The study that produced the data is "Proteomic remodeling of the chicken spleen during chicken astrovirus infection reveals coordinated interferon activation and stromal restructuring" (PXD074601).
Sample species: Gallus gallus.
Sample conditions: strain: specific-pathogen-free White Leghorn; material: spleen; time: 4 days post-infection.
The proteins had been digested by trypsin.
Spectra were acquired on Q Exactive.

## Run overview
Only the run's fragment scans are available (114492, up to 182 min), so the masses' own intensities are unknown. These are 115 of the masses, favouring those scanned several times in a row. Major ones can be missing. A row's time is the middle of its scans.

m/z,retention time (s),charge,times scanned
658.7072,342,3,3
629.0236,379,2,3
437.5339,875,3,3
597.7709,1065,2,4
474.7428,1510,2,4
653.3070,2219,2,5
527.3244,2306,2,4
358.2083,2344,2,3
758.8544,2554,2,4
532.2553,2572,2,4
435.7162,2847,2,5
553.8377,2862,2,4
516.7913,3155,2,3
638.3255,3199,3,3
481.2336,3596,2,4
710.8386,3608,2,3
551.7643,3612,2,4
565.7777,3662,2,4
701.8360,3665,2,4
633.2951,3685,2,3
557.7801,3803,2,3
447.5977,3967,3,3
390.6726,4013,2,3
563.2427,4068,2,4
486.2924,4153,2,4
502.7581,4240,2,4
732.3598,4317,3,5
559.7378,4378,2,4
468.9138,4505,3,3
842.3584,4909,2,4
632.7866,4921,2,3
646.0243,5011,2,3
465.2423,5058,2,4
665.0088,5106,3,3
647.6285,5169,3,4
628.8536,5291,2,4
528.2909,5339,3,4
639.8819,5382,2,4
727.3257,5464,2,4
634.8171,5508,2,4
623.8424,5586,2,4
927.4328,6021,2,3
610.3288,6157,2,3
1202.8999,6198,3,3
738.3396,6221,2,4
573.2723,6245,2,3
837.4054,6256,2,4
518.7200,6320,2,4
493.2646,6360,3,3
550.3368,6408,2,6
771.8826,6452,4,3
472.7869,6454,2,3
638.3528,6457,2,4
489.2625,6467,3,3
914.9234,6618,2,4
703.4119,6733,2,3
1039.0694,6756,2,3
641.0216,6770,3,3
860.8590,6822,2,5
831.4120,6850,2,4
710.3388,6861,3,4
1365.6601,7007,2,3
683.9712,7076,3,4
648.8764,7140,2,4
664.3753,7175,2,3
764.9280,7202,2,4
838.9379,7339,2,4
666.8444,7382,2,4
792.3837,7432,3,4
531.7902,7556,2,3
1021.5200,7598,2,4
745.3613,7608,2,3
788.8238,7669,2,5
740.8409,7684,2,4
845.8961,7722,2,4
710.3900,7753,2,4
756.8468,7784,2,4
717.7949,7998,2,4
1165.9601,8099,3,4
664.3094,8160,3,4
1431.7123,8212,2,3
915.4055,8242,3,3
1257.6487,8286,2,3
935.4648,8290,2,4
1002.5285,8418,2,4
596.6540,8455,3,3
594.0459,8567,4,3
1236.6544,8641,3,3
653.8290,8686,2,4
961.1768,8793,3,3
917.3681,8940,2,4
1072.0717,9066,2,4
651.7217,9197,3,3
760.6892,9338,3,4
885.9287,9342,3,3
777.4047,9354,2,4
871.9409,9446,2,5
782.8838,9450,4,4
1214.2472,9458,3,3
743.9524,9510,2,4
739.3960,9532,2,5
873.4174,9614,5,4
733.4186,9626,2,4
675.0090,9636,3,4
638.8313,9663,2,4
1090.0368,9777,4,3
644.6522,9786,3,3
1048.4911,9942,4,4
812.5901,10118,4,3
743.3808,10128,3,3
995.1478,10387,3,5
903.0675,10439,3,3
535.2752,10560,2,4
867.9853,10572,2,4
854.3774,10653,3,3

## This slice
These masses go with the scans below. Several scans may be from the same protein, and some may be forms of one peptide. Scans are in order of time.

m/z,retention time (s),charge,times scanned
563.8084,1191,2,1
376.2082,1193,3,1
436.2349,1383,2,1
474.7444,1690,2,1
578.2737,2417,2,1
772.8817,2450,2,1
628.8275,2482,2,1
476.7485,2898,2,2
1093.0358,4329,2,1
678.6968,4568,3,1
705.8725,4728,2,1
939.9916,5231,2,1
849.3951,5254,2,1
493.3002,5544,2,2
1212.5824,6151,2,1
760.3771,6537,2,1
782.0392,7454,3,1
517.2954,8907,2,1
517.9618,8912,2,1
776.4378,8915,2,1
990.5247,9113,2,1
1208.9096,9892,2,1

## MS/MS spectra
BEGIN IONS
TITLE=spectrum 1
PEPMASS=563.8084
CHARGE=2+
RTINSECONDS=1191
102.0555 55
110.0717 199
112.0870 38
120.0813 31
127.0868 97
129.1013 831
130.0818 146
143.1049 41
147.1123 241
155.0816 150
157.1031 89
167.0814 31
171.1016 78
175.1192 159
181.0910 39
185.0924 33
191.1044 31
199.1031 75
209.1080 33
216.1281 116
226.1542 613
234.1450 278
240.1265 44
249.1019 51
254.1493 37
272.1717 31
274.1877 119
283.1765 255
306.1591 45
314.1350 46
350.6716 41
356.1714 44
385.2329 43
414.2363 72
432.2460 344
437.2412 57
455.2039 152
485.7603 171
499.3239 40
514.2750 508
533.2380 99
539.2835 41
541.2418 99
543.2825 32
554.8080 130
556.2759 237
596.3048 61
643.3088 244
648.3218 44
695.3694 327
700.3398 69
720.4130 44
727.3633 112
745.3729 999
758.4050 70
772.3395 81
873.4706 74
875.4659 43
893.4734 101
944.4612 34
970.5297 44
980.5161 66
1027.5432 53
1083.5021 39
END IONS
Peptide: VGPKPSEPTSK [very strong]
Source protein: SUMO-activating enzyme subunit 2 (UBA2, A0A8V0Y6B5)
Ion assignments:
m/z 147.1123: y1
m/z 234.1450: y2
m/z 432.2460: y4
m/z 648.3218: y6
m/z 745.3729: y7
m/z 873.4706: y8
m/z 437.2412: y8++
m/z 970.5297: y9
m/z 485.7603: y9++
m/z 1027.5432: y10
m/z 514.2750: y10++
m/z 254.1493: b3
m/z 695.3694: b7
m/z 893.4734: b9
m/z 980.5161: b10
m/z 414.2363: y4-H2O
m/z 543.2825: y5-H2O
m/z 727.3633: y7-H2O
m/z 875.4659: b9-H2O
m/z 129.1013: a2
m/z 226.1542: a3
m/z 554.8080: p-H2O++
m/z 127.0868: internal GP-CO
m/z 155.0816: internal GP
m/z 167.0814: internal PS-H2O
m/z 185.0924: internal PS
m/z 283.1765: internal GPK
m/z 314.1350: internal PSE
m/z 539.2835: internal PKPSE
m/z 102.0555: immonium E

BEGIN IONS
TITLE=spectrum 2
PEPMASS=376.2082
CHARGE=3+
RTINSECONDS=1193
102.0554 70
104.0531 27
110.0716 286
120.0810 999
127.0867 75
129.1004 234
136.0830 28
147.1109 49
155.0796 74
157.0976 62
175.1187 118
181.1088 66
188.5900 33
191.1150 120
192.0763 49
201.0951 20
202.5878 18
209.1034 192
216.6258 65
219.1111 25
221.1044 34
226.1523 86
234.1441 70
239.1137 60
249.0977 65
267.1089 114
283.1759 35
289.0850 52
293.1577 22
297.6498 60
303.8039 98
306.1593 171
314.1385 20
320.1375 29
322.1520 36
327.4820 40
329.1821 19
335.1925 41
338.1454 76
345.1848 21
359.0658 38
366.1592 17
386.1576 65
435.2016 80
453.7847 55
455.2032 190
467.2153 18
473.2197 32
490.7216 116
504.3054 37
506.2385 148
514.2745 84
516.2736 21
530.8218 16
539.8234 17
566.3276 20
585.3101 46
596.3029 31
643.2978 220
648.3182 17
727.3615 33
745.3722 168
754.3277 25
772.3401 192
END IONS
Same neutral mass as scan 1, at another charge and at about the same time. Recurring here: scan 1's y1, y2, y6, y7 and y10++.
Peptide: VGPKPSEPTSK [very strong]
Source protein: SUMO-activating enzyme subunit 2 (UBA2, A0A8V0Y6B5)
Ion assignments:
m/z 147.1109: y1
m/z 234.1441: y2
m/z 335.1925: y3
m/z 216.6258: y4++
m/z 648.3182: y6
m/z 745.3722: y7
m/z 514.2745: y10++
m/z 157.0976: b2
m/z 566.3276: b6
m/z 727.3615: y7-H2O
m/z 129.1004: a2
m/z 226.1523: a3
m/z 102.0554: immonium E
Looks chimeric with: FAHEHAEMR [z=3] - y1 175.1187, b2 219.1111, y2 306.1593, y3 435.2016, y4 506.2385, y5 643.2978, y6 772.3401

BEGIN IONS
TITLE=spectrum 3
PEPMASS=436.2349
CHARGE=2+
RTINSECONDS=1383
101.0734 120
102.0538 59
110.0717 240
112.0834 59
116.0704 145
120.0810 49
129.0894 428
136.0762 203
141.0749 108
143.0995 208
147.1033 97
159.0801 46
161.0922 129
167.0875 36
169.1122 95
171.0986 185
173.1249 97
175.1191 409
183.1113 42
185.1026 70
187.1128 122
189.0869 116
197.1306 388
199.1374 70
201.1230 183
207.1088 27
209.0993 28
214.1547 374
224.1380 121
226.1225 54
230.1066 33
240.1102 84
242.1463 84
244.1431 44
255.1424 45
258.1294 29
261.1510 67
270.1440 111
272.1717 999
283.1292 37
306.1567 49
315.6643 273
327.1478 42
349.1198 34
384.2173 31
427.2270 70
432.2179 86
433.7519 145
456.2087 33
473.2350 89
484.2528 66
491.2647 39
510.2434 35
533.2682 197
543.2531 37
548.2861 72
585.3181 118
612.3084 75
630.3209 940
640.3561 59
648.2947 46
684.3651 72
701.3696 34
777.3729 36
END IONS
Peptide: QLPTQER [moderate]
Source protein: Caspase 1 (CASP1, A0A8V1AL60), if the peptide is right
Ion assignments:
m/z 175.1191: y1
m/z 432.2179: y3
m/z 533.2682: y4
m/z 630.3209: y5
m/z 315.6643: y5++
m/z 258.1294: y4-H2O++
m/z 612.3084: y5-H2O
m/z 224.1380: b2-H2O
m/z 214.1547: a2
m/z 427.2270: p-H2O++
m/z 456.2087: internal PTQE
m/z 102.0538: immonium E

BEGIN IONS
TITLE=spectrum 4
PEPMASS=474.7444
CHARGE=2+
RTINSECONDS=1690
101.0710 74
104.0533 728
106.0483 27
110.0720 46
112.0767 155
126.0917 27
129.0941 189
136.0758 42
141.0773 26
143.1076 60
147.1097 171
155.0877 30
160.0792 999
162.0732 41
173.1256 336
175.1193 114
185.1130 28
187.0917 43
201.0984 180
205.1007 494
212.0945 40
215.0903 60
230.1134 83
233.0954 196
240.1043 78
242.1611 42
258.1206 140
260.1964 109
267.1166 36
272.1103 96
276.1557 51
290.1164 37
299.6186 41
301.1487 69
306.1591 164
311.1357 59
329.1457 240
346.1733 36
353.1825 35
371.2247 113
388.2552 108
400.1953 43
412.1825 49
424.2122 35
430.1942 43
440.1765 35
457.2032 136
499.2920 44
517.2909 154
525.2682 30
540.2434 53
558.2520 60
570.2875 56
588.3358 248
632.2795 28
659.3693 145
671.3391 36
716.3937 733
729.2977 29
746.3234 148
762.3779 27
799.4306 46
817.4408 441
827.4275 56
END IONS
Peptide: MTQAWRR [moderate]; MTLADIER [very weak]
More than one peptide fits the precursor and some of the fragments.
Source protein: exo-alpha-sialidase (NEU2, A0A8V0ZQN0), if the peptide is right
Ion assignments (best match):
m/z 175.1193: y1
m/z 588.3358: y4
m/z 716.3937: y5
m/z 817.4408: y6
m/z 233.0954: b2
m/z 499.2920: y3-H2O
m/z 799.4306: y6-H2O
m/z 205.1007: a2
m/z 301.1487: internal TQA
m/z 101.0710: immonium Q
m/z 104.0533: immonium M

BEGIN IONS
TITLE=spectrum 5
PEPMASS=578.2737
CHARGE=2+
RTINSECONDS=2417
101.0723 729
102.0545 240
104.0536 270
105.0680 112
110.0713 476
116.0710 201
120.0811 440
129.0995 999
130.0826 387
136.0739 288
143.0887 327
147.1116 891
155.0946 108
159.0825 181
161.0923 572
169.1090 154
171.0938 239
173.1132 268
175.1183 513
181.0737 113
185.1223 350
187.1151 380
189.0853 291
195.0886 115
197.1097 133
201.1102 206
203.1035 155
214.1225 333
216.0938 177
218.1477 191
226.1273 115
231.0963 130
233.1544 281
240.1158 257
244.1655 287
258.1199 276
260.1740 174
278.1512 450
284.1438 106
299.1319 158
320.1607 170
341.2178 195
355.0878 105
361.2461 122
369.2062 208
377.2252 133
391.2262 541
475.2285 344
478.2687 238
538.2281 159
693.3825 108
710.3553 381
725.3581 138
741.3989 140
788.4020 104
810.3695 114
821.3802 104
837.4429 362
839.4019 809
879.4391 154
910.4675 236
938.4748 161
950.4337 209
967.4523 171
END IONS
Peptide: TSQEMTTVMK [very strong]
Source protein: Caspase 1 (CASP1, A0A8V1AL60)
Ion assignments:
m/z 147.1116: y1
m/z 278.1512: y2
m/z 377.2252: y3
m/z 478.2687: y4
m/z 710.3553: y6
m/z 839.4019: y7
m/z 967.4523: y8
m/z 189.0853: b2
m/z 821.3802: y7-H2O
m/z 950.4337: y8-NH3
m/z 475.2285: y8-H2O++
m/z 299.1319: b3-H2O
m/z 161.0923: a2
m/z 102.0545: immonium E
m/z 104.0536: immonium M

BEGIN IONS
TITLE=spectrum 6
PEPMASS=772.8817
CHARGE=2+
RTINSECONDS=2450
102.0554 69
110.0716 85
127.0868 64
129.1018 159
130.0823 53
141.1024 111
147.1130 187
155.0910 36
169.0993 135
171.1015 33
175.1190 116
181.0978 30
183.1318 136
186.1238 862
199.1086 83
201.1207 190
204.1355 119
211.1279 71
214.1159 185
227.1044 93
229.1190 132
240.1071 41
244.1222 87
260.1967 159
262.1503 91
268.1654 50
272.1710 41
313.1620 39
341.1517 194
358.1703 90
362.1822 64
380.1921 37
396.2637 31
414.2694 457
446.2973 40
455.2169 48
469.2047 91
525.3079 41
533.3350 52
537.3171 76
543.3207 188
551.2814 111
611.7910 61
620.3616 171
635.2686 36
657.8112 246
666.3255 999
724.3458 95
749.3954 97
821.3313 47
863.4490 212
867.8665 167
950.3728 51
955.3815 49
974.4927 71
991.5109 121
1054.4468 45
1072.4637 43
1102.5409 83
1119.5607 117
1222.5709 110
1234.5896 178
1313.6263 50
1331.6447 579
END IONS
Peptide: NVPDQQNESSSVLK [very strong]
Source protein: SUMO-activating enzyme subunit 2 (UBA2, A0A8V0Y6B5)
Ion assignments:
m/z 147.1130: y1
m/z 260.1967: y2
m/z 446.2973: y4
m/z 533.3350: y5
m/z 620.3616: y6
m/z 863.4490: y8
m/z 991.5109: y9
m/z 1119.5607: y10
m/z 1234.5896: y11
m/z 1331.6447: y12
m/z 666.3255: y12++
m/z 214.1159: b2
m/z 129.1018: y1-H2O
m/z 1102.5409: y10-NH3
m/z 551.2814: y10-H2O++
m/z 1313.6263: y12-H2O
m/z 657.8112: y12-NH3++
m/z 186.1238: a2
m/z 469.2047: internal PDQQ
m/z 102.0554: immonium E

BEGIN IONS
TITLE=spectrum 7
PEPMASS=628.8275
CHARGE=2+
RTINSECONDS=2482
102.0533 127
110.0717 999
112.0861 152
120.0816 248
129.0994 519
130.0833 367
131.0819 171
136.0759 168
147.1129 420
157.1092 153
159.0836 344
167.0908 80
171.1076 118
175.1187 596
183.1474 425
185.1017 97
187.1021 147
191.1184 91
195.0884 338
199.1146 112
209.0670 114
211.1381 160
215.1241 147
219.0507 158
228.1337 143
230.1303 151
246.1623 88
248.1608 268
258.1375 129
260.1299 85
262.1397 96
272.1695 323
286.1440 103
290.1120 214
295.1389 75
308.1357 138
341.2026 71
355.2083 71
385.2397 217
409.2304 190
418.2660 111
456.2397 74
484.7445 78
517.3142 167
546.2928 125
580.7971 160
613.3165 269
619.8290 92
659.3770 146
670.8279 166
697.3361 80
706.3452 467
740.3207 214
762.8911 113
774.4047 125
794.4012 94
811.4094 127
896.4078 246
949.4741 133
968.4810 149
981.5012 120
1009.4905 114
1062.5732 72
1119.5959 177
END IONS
Peptide: HGLTESDVGITK [very strong]
Source protein: Pseudouridylate synthase 7 homolog (PUS7, A0A8V0Y5Y2)
Ion assignments:
m/z 147.1129: y1
m/z 248.1608: y2
m/z 418.2660: y4
m/z 949.4741: y9
m/z 1062.5732: y10
m/z 1119.5959: y11
m/z 195.0884: b2
m/z 740.3207: b7
m/z 896.4078: b9
m/z 1009.4905: b10
m/z 167.0908: a2
m/z 981.5012: a10
m/z 619.8290: p-H2O++
m/z 110.0717: immonium H

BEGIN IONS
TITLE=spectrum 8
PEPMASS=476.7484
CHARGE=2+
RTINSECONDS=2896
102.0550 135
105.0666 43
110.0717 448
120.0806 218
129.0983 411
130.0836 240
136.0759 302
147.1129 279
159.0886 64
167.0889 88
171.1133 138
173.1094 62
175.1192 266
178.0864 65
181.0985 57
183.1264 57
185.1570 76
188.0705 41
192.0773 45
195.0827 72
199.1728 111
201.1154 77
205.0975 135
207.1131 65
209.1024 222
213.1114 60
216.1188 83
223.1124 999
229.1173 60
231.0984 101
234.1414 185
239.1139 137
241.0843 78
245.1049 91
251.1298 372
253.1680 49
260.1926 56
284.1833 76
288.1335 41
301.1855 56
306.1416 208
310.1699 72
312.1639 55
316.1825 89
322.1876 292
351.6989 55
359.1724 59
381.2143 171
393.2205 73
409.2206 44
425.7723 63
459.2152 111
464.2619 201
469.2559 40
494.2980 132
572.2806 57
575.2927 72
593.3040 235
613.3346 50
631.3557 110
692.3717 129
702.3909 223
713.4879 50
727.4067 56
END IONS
Peptide: SYAHLFSK [very strong]
Source protein: SUMO-activating enzyme subunit 2 (UBA2, A0A8V0Y6B5)
Ion assignments:
m/z 147.1129: y1
m/z 234.1414: y2
m/z 381.2143: y3
m/z 494.2980: y4
m/z 631.3557: y5
m/z 316.1825: y5++
m/z 702.3909: y6
m/z 351.6989: y6++
m/z 572.2806: b5
m/z 613.3346: y5-H2O
m/z 322.1876: internal AHL
m/z 469.2559: internal AHLF
m/z 110.0717: immonium H
m/z 120.0806: immonium F
m/z 136.0759: immonium Y

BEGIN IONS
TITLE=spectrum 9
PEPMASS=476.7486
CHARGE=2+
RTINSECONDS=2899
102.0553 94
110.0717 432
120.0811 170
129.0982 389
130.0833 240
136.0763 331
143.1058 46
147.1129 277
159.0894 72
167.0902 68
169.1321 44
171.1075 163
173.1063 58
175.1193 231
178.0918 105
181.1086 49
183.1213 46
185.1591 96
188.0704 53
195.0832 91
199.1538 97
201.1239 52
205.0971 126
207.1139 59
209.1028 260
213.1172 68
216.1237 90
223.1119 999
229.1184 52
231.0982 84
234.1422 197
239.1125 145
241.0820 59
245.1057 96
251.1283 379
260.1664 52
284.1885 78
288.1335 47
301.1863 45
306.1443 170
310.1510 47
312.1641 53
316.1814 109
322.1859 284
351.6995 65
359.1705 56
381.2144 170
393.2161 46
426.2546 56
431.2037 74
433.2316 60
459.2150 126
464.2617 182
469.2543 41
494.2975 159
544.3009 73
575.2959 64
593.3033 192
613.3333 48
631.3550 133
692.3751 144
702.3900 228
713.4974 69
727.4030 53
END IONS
The same precursor as scan 8 and at about the same time. The peaks in common include scan 8's y1, y2, y3, y4, y5, y5++, y6 and y6++.
Peptide: SYAHLFSK [very strong]
Source protein: SUMO-activating enzyme subunit 2 (UBA2, A0A8V0Y6B5)
Ion assignments:
m/z 147.1129: y1
m/z 234.1422: y2
m/z 381.2144: y3
m/z 494.2975: y4
m/z 631.3550: y5
m/z 316.1814: y5++
m/z 702.3900: y6
m/z 351.6995: y6++
m/z 433.2316: y7++
m/z 322.1859: internal AHL
m/z 469.2543: internal AHLF
m/z 110.0717: immonium H
m/z 120.0811: immonium F
m/z 136.0763: immonium Y

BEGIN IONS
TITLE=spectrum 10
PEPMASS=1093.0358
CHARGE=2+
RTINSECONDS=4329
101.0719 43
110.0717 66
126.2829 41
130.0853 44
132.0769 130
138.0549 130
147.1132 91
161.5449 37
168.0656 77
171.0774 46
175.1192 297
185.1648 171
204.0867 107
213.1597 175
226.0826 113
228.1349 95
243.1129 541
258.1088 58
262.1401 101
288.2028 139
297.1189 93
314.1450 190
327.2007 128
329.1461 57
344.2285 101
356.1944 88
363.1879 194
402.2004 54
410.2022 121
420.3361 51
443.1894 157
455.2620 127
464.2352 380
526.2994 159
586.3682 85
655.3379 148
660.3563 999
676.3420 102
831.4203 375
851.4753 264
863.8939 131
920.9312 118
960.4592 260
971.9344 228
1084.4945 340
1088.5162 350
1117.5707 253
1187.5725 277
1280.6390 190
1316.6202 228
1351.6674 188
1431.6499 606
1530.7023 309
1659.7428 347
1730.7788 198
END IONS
Peptide: VLNQAEVDEVQEGNPVTTDK [very strong]
Source protein: Caspase 1 (CASP1, A0A8V1AL60)
Ion assignments:
m/z 147.1132: y1
m/z 262.1401: y2
m/z 363.1879: y3
m/z 464.2352: y4
m/z 660.3563: y6
m/z 831.4203: y8
m/z 960.4592: y9
m/z 1088.5162: y10
m/z 1187.5725: y11
m/z 1316.6202: y12
m/z 1431.6499: y13
m/z 1530.7023: y14
m/z 1659.7428: y15
m/z 1730.7788: y16
m/z 213.1597: b2
m/z 327.2007: b3
m/z 455.2620: b4
m/z 526.2994: b5
m/z 655.3379: b6
m/z 130.0853: y1-NH3
m/z 920.9312: y17-H2O++
m/z 185.1648: a2
m/z 228.1349: internal LN
m/z 258.1088: internal QE
m/z 314.1450: internal NQA
m/z 329.1461: internal QAE
m/z 356.1944: internal LNQ
m/z 443.1894: internal NQAE
m/z 101.0719: immonium Q

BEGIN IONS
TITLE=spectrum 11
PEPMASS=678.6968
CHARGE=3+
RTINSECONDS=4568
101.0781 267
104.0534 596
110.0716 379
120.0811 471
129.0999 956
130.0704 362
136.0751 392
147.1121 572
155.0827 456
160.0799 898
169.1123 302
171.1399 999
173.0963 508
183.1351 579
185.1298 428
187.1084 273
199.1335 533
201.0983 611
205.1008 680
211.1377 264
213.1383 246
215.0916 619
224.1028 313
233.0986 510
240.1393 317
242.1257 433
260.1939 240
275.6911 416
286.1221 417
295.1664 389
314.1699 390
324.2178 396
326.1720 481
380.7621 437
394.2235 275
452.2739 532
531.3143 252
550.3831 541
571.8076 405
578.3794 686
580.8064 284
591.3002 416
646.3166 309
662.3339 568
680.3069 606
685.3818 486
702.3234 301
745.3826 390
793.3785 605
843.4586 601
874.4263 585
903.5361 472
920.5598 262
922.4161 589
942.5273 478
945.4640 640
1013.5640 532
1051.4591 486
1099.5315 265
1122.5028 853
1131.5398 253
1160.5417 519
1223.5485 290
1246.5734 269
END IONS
Peptide: RKPPVPLDWAEVQNQEK [very strong]
Source protein: SUMO-activating enzyme subunit 2 (UBA2, A0A8V0Y6B5)
Ion assignments:
m/z 147.1121: y1
m/z 646.3166: y5
m/z 745.3826: y6
m/z 874.4263: y7
m/z 945.4640: y8
m/z 1131.5398: y9
m/z 1246.5734: y10
m/z 578.3794: b5
m/z 903.5361: b8
m/z 452.2739: b8++
m/z 130.0704: y2-NH3++
m/z 550.3831: a5
Looks chimeric with: MTAEEMASDELK [z=2] - y5 591.3002, y6 662.3339, y7 793.3785, y8 922.4161, y9 1051.4591, y10 1122.5028, y11 1223.5485

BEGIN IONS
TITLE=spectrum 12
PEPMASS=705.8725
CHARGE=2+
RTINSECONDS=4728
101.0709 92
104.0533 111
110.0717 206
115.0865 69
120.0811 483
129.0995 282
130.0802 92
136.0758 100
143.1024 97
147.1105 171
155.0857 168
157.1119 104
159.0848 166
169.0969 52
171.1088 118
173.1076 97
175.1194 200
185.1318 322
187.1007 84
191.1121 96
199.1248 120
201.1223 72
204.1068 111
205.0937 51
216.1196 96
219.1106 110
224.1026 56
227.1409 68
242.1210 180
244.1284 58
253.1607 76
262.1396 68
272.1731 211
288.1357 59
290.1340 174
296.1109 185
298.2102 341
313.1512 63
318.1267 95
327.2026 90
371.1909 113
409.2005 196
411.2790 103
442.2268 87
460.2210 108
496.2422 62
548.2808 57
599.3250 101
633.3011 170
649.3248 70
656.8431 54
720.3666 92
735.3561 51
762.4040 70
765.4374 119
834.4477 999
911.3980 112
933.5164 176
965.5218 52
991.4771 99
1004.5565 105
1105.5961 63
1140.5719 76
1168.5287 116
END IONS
Peptide: FGTTAVPTYQIGR [very strong]
Source protein: Pseudouridylate synthase 7 homolog (PUS7, A0A8V0Y5Y2)
Ion assignments:
m/z 175.1194: y1
m/z 834.4477: y7
m/z 933.5164: y8
m/z 1004.5565: y9
m/z 1105.5961: y10
m/z 205.0937: b2
m/z 720.3666: y6-NH3
m/z 288.1357: b3-H2O
m/z 460.2210: b5-H2O
m/z 101.0709: immonium Q
m/z 120.0811: immonium F
m/z 136.0758: immonium Y

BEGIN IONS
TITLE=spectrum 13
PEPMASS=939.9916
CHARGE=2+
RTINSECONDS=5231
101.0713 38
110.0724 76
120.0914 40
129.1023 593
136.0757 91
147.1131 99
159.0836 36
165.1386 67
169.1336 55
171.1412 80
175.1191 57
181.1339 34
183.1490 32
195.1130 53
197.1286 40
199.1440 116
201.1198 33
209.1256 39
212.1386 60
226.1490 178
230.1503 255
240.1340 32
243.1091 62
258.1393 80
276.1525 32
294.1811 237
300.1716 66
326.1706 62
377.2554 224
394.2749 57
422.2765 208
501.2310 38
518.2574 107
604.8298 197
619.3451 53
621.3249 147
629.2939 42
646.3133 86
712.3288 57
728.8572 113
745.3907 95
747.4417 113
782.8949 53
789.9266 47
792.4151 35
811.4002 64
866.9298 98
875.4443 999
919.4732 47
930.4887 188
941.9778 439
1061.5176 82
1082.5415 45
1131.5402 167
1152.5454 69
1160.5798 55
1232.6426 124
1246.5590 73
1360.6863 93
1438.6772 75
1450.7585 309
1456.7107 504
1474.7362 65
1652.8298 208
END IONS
Peptide: KPPVPLDWAEVQNQEK as its M+1 isotope [very strong]
Source protein: SUMO-activating enzyme subunit 2 (UBA2, A0A8V0Y6B5)
Ion assignments:
m/z 147.1131: y1
m/z 276.1525: y2
m/z 518.2574: y4
m/z 646.3133: y5
m/z 745.3907: y6
m/z 1131.5402: y9
m/z 1246.5590: y10
m/z 1456.7107: y12
m/z 728.8572: y12++
m/z 1652.8298: y14
m/z 875.4443: y15++
m/z 422.2765: b4
m/z 747.4417: b7
m/z 129.1023: y1-H2O
m/z 501.2310: y4-NH3
m/z 629.2939: y5-NH3
m/z 866.9298: y15-NH3++
m/z 209.1256: b2-NH3
m/z 930.4887: p-H2O++
m/z 169.1336: internal PV-CO
m/z 195.1130: internal PP
m/z 197.1286: internal PV
m/z 243.1091: internal QN
m/z 294.1811: internal PPV
m/z 326.1706: internal PLD
m/z 619.3451: internal PPVPLD
m/z 712.3288: internal PLDWAE
m/z 101.0713: immonium Q

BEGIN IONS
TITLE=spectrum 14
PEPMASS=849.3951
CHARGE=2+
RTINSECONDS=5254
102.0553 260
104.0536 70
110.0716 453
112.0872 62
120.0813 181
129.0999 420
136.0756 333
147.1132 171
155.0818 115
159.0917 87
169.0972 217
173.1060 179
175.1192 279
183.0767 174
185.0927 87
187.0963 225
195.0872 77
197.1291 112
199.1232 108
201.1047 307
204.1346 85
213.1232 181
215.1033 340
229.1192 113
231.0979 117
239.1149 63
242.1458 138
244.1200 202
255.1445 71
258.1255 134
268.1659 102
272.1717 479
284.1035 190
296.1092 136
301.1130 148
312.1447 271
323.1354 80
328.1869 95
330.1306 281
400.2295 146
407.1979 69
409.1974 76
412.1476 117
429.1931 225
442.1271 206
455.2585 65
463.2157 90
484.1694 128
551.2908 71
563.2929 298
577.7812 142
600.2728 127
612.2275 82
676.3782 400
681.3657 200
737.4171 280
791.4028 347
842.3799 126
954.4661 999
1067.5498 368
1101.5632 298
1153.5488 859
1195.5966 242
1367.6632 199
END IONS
Peptide: EAEGDQIYDIYQPR as its M+1 isotope [very strong]
Source protein: Caspase 1 (CASP1, A0A8V1AL60)
Ion assignments:
m/z 175.1192: y1
m/z 272.1717: y2
m/z 400.2295: y3
m/z 563.2929: y4
m/z 676.3782: y5
m/z 791.4028: y6
m/z 954.4661: y7
m/z 1067.5498: y8
m/z 1367.6632: y11
m/z 330.1306: b3
m/z 255.1445: y2-NH3
m/z 183.0767: b2-H2O
m/z 484.1694: b5-H2O
m/z 612.2275: b6-H2O
m/z 102.0553: a1
m/z 301.1130: internal GDQ
m/z 112.0872: immonium R-NH3
m/z 136.0756: immonium Y

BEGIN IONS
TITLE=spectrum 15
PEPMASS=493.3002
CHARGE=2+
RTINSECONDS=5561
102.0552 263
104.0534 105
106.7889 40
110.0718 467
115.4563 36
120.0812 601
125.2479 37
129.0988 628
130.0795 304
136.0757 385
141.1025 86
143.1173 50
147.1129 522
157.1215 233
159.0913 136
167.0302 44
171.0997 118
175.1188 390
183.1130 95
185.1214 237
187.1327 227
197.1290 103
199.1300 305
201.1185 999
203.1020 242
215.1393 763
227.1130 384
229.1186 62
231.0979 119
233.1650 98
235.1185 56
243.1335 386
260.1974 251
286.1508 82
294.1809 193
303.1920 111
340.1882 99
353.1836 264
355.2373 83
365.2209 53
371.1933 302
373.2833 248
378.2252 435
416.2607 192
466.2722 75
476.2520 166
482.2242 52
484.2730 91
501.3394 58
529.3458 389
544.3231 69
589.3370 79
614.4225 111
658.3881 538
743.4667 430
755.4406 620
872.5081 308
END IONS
Peptide: LEELQLLK [strong]
Source protein: Pseudouridylate synthase 7 homolog (PUS7, A0A8V0Y5Y2)
Ion assignments:
m/z 147.1129: y1
m/z 260.1974: y2
m/z 373.2833: y3
m/z 501.3394: y4
m/z 614.4225: y5
m/z 743.4667: y6
m/z 872.5081: y7
m/z 243.1335: b2
m/z 215.1393: a2
m/z 353.1836: internal ELQ-H2O
m/z 371.1933: internal ELQ
m/z 484.2730: internal ELQL
m/z 102.0552: immonium E

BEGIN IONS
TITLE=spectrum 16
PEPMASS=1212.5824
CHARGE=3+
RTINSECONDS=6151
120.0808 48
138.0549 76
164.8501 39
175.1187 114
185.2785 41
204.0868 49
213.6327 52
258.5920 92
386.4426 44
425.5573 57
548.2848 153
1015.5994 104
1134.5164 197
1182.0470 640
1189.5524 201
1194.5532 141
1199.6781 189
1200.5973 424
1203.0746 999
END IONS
Peptide: unidentified

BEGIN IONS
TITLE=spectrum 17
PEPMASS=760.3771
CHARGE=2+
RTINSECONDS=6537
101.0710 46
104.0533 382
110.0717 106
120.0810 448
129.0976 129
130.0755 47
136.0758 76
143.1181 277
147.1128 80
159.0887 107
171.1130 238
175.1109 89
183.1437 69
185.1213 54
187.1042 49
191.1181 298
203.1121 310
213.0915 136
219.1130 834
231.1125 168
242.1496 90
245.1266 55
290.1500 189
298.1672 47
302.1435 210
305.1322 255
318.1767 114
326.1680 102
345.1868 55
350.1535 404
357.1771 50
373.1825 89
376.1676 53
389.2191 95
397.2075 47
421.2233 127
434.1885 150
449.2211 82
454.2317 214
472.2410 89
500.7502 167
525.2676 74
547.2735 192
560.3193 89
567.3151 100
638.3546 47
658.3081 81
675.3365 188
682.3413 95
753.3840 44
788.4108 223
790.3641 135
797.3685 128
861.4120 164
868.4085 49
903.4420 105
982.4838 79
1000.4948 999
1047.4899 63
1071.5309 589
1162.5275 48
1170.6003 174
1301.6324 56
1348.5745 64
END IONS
Peptide: FAMVAPDIQIDDGK [very strong]
Source protein: SUMO-activating enzyme subunit 2 (UBA2, A0A8V0Y6B5)
Ion assignments:
m/z 147.1128: y1
m/z 434.1885: y4
m/z 547.2735: y5
m/z 675.3365: y6
m/z 788.4108: y7
m/z 903.4420: y8
m/z 1000.4948: y9
m/z 500.7502: y9++
m/z 1071.5309: y10
m/z 1170.6003: y11
m/z 1301.6324: y12
m/z 219.1130: b2
m/z 350.1535: b3
m/z 449.2211: b4
m/z 658.3081: y6-NH3
m/z 982.4838: y9-H2O
m/z 191.1181: a2
m/z 143.1181: internal VA-CO
m/z 171.1130: internal VA
m/z 242.1496: internal IQ
m/z 357.1771: internal DIQ
m/z 397.2075: internal APDI
m/z 454.2317: internal PDIQ
m/z 567.3151: internal PDIQI
m/z 682.3413: internal PDIQID
m/z 101.0710: immonium Q
m/z 104.0533: immonium M
m/z 120.0810: immonium F

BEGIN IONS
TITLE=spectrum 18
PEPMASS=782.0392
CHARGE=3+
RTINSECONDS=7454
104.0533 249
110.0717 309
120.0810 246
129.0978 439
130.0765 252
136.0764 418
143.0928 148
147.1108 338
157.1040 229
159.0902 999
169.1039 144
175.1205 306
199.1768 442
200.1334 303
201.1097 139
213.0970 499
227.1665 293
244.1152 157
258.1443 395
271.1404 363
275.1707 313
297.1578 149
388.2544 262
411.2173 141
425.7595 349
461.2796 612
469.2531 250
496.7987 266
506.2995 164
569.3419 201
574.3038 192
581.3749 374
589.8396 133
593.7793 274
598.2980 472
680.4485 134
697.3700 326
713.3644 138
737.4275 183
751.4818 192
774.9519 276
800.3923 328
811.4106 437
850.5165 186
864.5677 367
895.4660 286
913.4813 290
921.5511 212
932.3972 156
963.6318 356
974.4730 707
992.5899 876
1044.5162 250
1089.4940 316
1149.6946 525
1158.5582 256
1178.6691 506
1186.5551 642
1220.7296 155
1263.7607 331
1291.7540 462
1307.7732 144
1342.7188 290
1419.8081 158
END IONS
Peptide: IIAYHDSIMNPDYNVEFFR [very strong]
Source protein: SUMO-activating enzyme subunit 2 (UBA2, A0A8V0Y6B5)
Ion assignments:
m/z 175.1205: y1
m/z 469.2531: y3
m/z 598.2980: y4
m/z 697.3700: y5
m/z 811.4106: y6
m/z 974.4730: y7
m/z 1089.4940: y8
m/z 1186.5551: y9
m/z 593.7793: y9++
m/z 461.2796: b4
m/z 713.3644: b6
m/z 800.3923: b7
m/z 913.4813: b8
m/z 1044.5162: b9
m/z 1158.5582: b10
m/z 895.4660: b8-H2O
m/z 199.1768: a2
m/z 104.0533: immonium M
m/z 110.0717: immonium H
m/z 120.0810: immonium F
m/z 136.0764: immonium Y

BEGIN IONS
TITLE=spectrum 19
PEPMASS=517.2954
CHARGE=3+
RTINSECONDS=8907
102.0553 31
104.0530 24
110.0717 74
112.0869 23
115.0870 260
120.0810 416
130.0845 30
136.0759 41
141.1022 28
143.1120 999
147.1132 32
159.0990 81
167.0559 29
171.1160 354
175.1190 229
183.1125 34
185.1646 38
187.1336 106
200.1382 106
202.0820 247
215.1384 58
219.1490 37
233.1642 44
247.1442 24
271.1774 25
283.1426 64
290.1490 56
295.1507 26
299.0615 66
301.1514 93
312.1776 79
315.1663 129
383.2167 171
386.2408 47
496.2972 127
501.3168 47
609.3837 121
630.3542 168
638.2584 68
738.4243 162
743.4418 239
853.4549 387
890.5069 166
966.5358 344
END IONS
Peptide: AVVSNLLDELLAHR [very strong]
Source protein: Caspase 1 (CASP1, A0A8V1AL60)
Ion assignments:
m/z 175.1190: y1
m/z 312.1776: y2
m/z 383.2167: y3
m/z 496.2972: y4
m/z 609.3837: y5
m/z 738.4243: y6
m/z 853.4549: y7
m/z 966.5358: y8
m/z 171.1160: b2
m/z 295.1507: y2-NH3
m/z 283.1426: internal VSN-H2O
m/z 301.1514: internal VSN
m/z 315.1663: internal SNL
m/z 102.0553: immonium E
m/z 110.0717: immonium H
m/z 112.0869: immonium R-NH3

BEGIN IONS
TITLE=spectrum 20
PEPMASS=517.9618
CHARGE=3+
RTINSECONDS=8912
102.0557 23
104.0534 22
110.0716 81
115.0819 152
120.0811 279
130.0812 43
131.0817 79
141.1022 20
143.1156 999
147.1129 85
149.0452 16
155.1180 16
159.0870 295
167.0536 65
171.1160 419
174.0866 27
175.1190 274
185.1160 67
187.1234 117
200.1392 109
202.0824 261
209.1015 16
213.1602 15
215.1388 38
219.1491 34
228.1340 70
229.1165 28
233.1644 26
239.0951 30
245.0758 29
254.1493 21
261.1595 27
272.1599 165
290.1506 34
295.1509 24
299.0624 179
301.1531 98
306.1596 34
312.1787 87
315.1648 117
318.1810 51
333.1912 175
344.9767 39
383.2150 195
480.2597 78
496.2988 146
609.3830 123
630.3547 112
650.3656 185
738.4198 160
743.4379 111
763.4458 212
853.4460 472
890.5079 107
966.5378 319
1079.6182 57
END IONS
Peptide: AVVSNLLDELLAHR as its M+2 isotope [very strong]
Source protein: Caspase 1 (CASP1, A0A8V1AL60)
Ion assignments:
m/z 175.1190: y1
m/z 312.1787: y2
m/z 383.2150: y3
m/z 496.2988: y4
m/z 609.3830: y5
m/z 738.4198: y6
m/z 853.4460: y7
m/z 966.5378: y8
m/z 1079.6182: y9
m/z 171.1160: b2
m/z 295.1509: y2-NH3
m/z 143.1156: a2
m/z 174.0866: internal SN-CO
m/z 200.1392: internal NL-CO
m/z 202.0824: internal SN
m/z 209.1015: internal AH
m/z 228.1340: internal NL
m/z 229.1165: internal LD
m/z 245.0758: internal DE
m/z 301.1531: internal VSN
m/z 315.1648: internal SNL
m/z 102.0557: immonium E
m/z 110.0716: immonium H

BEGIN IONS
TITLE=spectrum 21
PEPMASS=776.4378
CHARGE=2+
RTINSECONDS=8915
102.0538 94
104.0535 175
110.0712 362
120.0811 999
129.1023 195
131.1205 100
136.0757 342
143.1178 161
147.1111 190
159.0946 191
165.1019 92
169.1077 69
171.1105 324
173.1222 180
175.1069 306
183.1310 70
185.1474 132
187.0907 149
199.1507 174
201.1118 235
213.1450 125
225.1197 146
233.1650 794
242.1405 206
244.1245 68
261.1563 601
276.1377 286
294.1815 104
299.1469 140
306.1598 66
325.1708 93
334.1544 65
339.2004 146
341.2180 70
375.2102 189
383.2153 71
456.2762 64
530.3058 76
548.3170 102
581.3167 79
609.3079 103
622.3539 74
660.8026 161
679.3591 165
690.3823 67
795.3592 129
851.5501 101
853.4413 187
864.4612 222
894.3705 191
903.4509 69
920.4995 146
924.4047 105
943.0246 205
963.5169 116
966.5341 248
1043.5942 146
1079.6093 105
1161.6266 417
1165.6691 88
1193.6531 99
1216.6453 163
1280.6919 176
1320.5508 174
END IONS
Peptide: AVVSNLLDELLAHR as its M+2 isotope [very strong]
Source protein: Caspase 1 (CASP1, A0A8V1AL60)
Ion assignments:
m/z 383.2153: y3
m/z 853.4413: y7
m/z 966.5341: y8
m/z 1079.6093: y9
m/z 1193.6531: y10
m/z 1280.6919: y11
m/z 690.3823: y12++
m/z 171.1105: b2
m/z 339.2004: b4-H2O
m/z 143.1178: a2
m/z 102.0538: immonium E
m/z 110.0712: immonium H

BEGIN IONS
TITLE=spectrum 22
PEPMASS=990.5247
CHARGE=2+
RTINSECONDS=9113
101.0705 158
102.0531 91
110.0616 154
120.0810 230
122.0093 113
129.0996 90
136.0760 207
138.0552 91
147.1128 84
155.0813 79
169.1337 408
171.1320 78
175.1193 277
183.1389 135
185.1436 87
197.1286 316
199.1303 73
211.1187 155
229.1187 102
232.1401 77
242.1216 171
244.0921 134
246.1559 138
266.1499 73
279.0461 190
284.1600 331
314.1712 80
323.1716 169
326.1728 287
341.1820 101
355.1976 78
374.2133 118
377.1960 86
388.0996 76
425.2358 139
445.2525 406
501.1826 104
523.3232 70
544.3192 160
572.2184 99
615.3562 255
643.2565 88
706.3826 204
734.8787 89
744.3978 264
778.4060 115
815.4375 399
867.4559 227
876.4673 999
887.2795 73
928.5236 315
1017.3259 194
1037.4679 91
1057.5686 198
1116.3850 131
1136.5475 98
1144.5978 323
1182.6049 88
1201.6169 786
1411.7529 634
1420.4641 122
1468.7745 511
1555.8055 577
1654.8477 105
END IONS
Peptide: [+42.0106]-SVPVSGPLGSELAEAVAQAR [very strong]
Source protein: SUMO-activating enzyme subunit 2 (UBA2, A0A8V0Y6B5)
Ion assignments:
m/z 175.1193: y1
m/z 246.1559: y2
m/z 374.2133: y3
m/z 445.2525: y4
m/z 544.3192: y5
m/z 615.3562: y6
m/z 744.3978: y7
m/z 815.4375: y8
m/z 928.5236: y9
m/z 1057.5686: y10
m/z 1144.5978: y11
m/z 1201.6169: y12
m/z 1411.7529: y14
m/z 706.3826: y14++
m/z 1468.7745: y15
m/z 734.8787: y15++
m/z 1555.8055: y16
m/z 778.4060: y16++
m/z 876.4673: y18++
m/z 229.1187: b2
m/z 326.1728: b3
m/z 425.2358: b4
m/z 867.4559: y18-H2O++
m/z 102.0531: a1
m/z 155.0813: internal GP
m/z 169.1337: internal VP-CO
m/z 197.1286: internal VP
m/z 266.1499: internal PVS-H2O
m/z 284.1600: internal PVS
m/z 314.1712: internal ELA
m/z 341.1820: internal PVSG
m/z 355.1976: internal SGPL
m/z 101.0705: immonium Q

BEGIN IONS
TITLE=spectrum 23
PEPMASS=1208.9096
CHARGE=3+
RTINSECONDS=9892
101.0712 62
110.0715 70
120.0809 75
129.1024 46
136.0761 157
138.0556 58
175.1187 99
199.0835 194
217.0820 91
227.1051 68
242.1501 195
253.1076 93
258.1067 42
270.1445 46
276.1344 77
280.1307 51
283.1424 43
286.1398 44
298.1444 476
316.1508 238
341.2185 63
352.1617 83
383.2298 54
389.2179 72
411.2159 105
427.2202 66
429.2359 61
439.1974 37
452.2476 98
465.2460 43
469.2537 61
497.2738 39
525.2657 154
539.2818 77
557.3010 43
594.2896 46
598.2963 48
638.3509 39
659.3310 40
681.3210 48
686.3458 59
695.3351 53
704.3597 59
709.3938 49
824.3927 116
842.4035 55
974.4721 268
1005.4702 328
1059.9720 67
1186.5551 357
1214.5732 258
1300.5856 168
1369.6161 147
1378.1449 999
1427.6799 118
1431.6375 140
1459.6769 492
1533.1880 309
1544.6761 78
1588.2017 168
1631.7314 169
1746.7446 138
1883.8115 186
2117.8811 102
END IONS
Peptide: ESVLQFYPEANIIAYHDSIMNPDYNVEFFR as its M+3 isotope [very strong]
Source protein: SUMO-activating enzyme subunit 2 (UBA2, A0A8V0Y6B5)
Ion assignments:
m/z 175.1187: y1
m/z 469.2537: y3
m/z 598.2963: y4
m/z 974.4721: y7
m/z 1186.5551: y9
m/z 1300.5856: y10
m/z 1431.6375: y11
m/z 1631.7314: y13
m/z 1883.8115: y15
m/z 1378.1449: y23++
m/z 1459.6769: y24++
m/z 1533.1880: y25++
m/z 217.0820: b2
m/z 316.1508: b3
m/z 429.2359: b4
m/z 557.3010: b5
m/z 704.3597: b6
m/z 1369.6161: y23-NH3++
m/z 298.1444: b3-H2O
m/z 411.2159: b4-H2O
m/z 539.2818: b5-H2O
m/z 686.3458: b6-H2O
m/z 242.1501: internal LQ
m/z 276.1344: internal QF
m/z 341.2185: internal VLQ
m/z 389.2179: internal LQF
m/z 439.1974: internal QFY
m/z 525.2657: internal PEANI
m/z 638.3509: internal PEANII
m/z 101.0712: immonium Q
m/z 110.0715: immonium H
m/z 120.0809: immonium F
m/z 136.0761: immonium Y

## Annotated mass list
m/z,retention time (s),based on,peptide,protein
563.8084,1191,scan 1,VGPKPSEPTSK,UBA2
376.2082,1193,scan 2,VGPKPSEPTSK,UBA2
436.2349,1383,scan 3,QLPTQER (uncertain),"CASP1, if the peptide is right"
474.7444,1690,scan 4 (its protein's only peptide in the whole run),MTQAWRR (uncertain),"NEU2, if the peptide is right (rests on one peptide)"
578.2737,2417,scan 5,TSQEMTTVMK,CASP1
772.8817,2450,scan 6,NVPDQQNESSSVLK,UBA2
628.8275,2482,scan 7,HGLTESDVGITK,PUS7
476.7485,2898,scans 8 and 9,SYAHLFSK,UBA2
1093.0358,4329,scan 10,VLNQAEVDEVQEGNPVTTDK,CASP1
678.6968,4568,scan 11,RKPPVPLDWAEVQNQEK,UBA2
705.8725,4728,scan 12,FGTTAVPTYQIGR,PUS7
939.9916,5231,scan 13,KPPVPLDWAEVQNQEK as its M+1 isotope,UBA2
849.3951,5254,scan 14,EAEGDQIYDIYQPR as its M+1 isotope,CASP1
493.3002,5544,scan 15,LEELQLLK,PUS7
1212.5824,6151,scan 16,unknown,-
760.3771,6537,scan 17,FAMVAPDIQIDDGK,UBA2
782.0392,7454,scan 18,IIAYHDSIMNPDYNVEFFR,UBA2
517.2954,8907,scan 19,AVVSNLLDELLAHR,CASP1
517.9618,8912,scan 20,AVVSNLLDELLAHR as its M+2 isotope,CASP1
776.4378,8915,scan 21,AVVSNLLDELLAHR as its M+2 isotope,CASP1
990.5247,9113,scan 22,[+42.0106]-SVPVSGPLGSELAEAVAQAR,UBA2
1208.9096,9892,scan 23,ESVLQFYPEANIIAYHDSIMNPDYNVEFFR as its M+3 isotope,UBA2

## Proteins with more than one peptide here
- Scans 1, 2, 6, 8, 9, 11, 13, 17, 18, 22 and 23: 9 peptides of SUMO-activating enzyme subunit 2 (UBA2, A0A8V0Y6B5). These scans cover residues 2-21, 63-92, 261-291, 300-307, 456-469 and 537-547 of its 622 residues.
- Scans 5, 10, 14, 19, 20 and 21: 4 peptides of Caspase 1 (CASP1, A0A8V1AL60). These scans cover residues 20-53, 134-147 and 196-205 of its 393 residues. Scan 3 may belong here too.
- Scans 7, 12 and 15: 3 peptides of Pseudouridylate synthase 7 homolog (PUS7, A0A8V0Y5Y2). These scans cover residues 96-107, 168-175 and 375-387 of its 656 residues.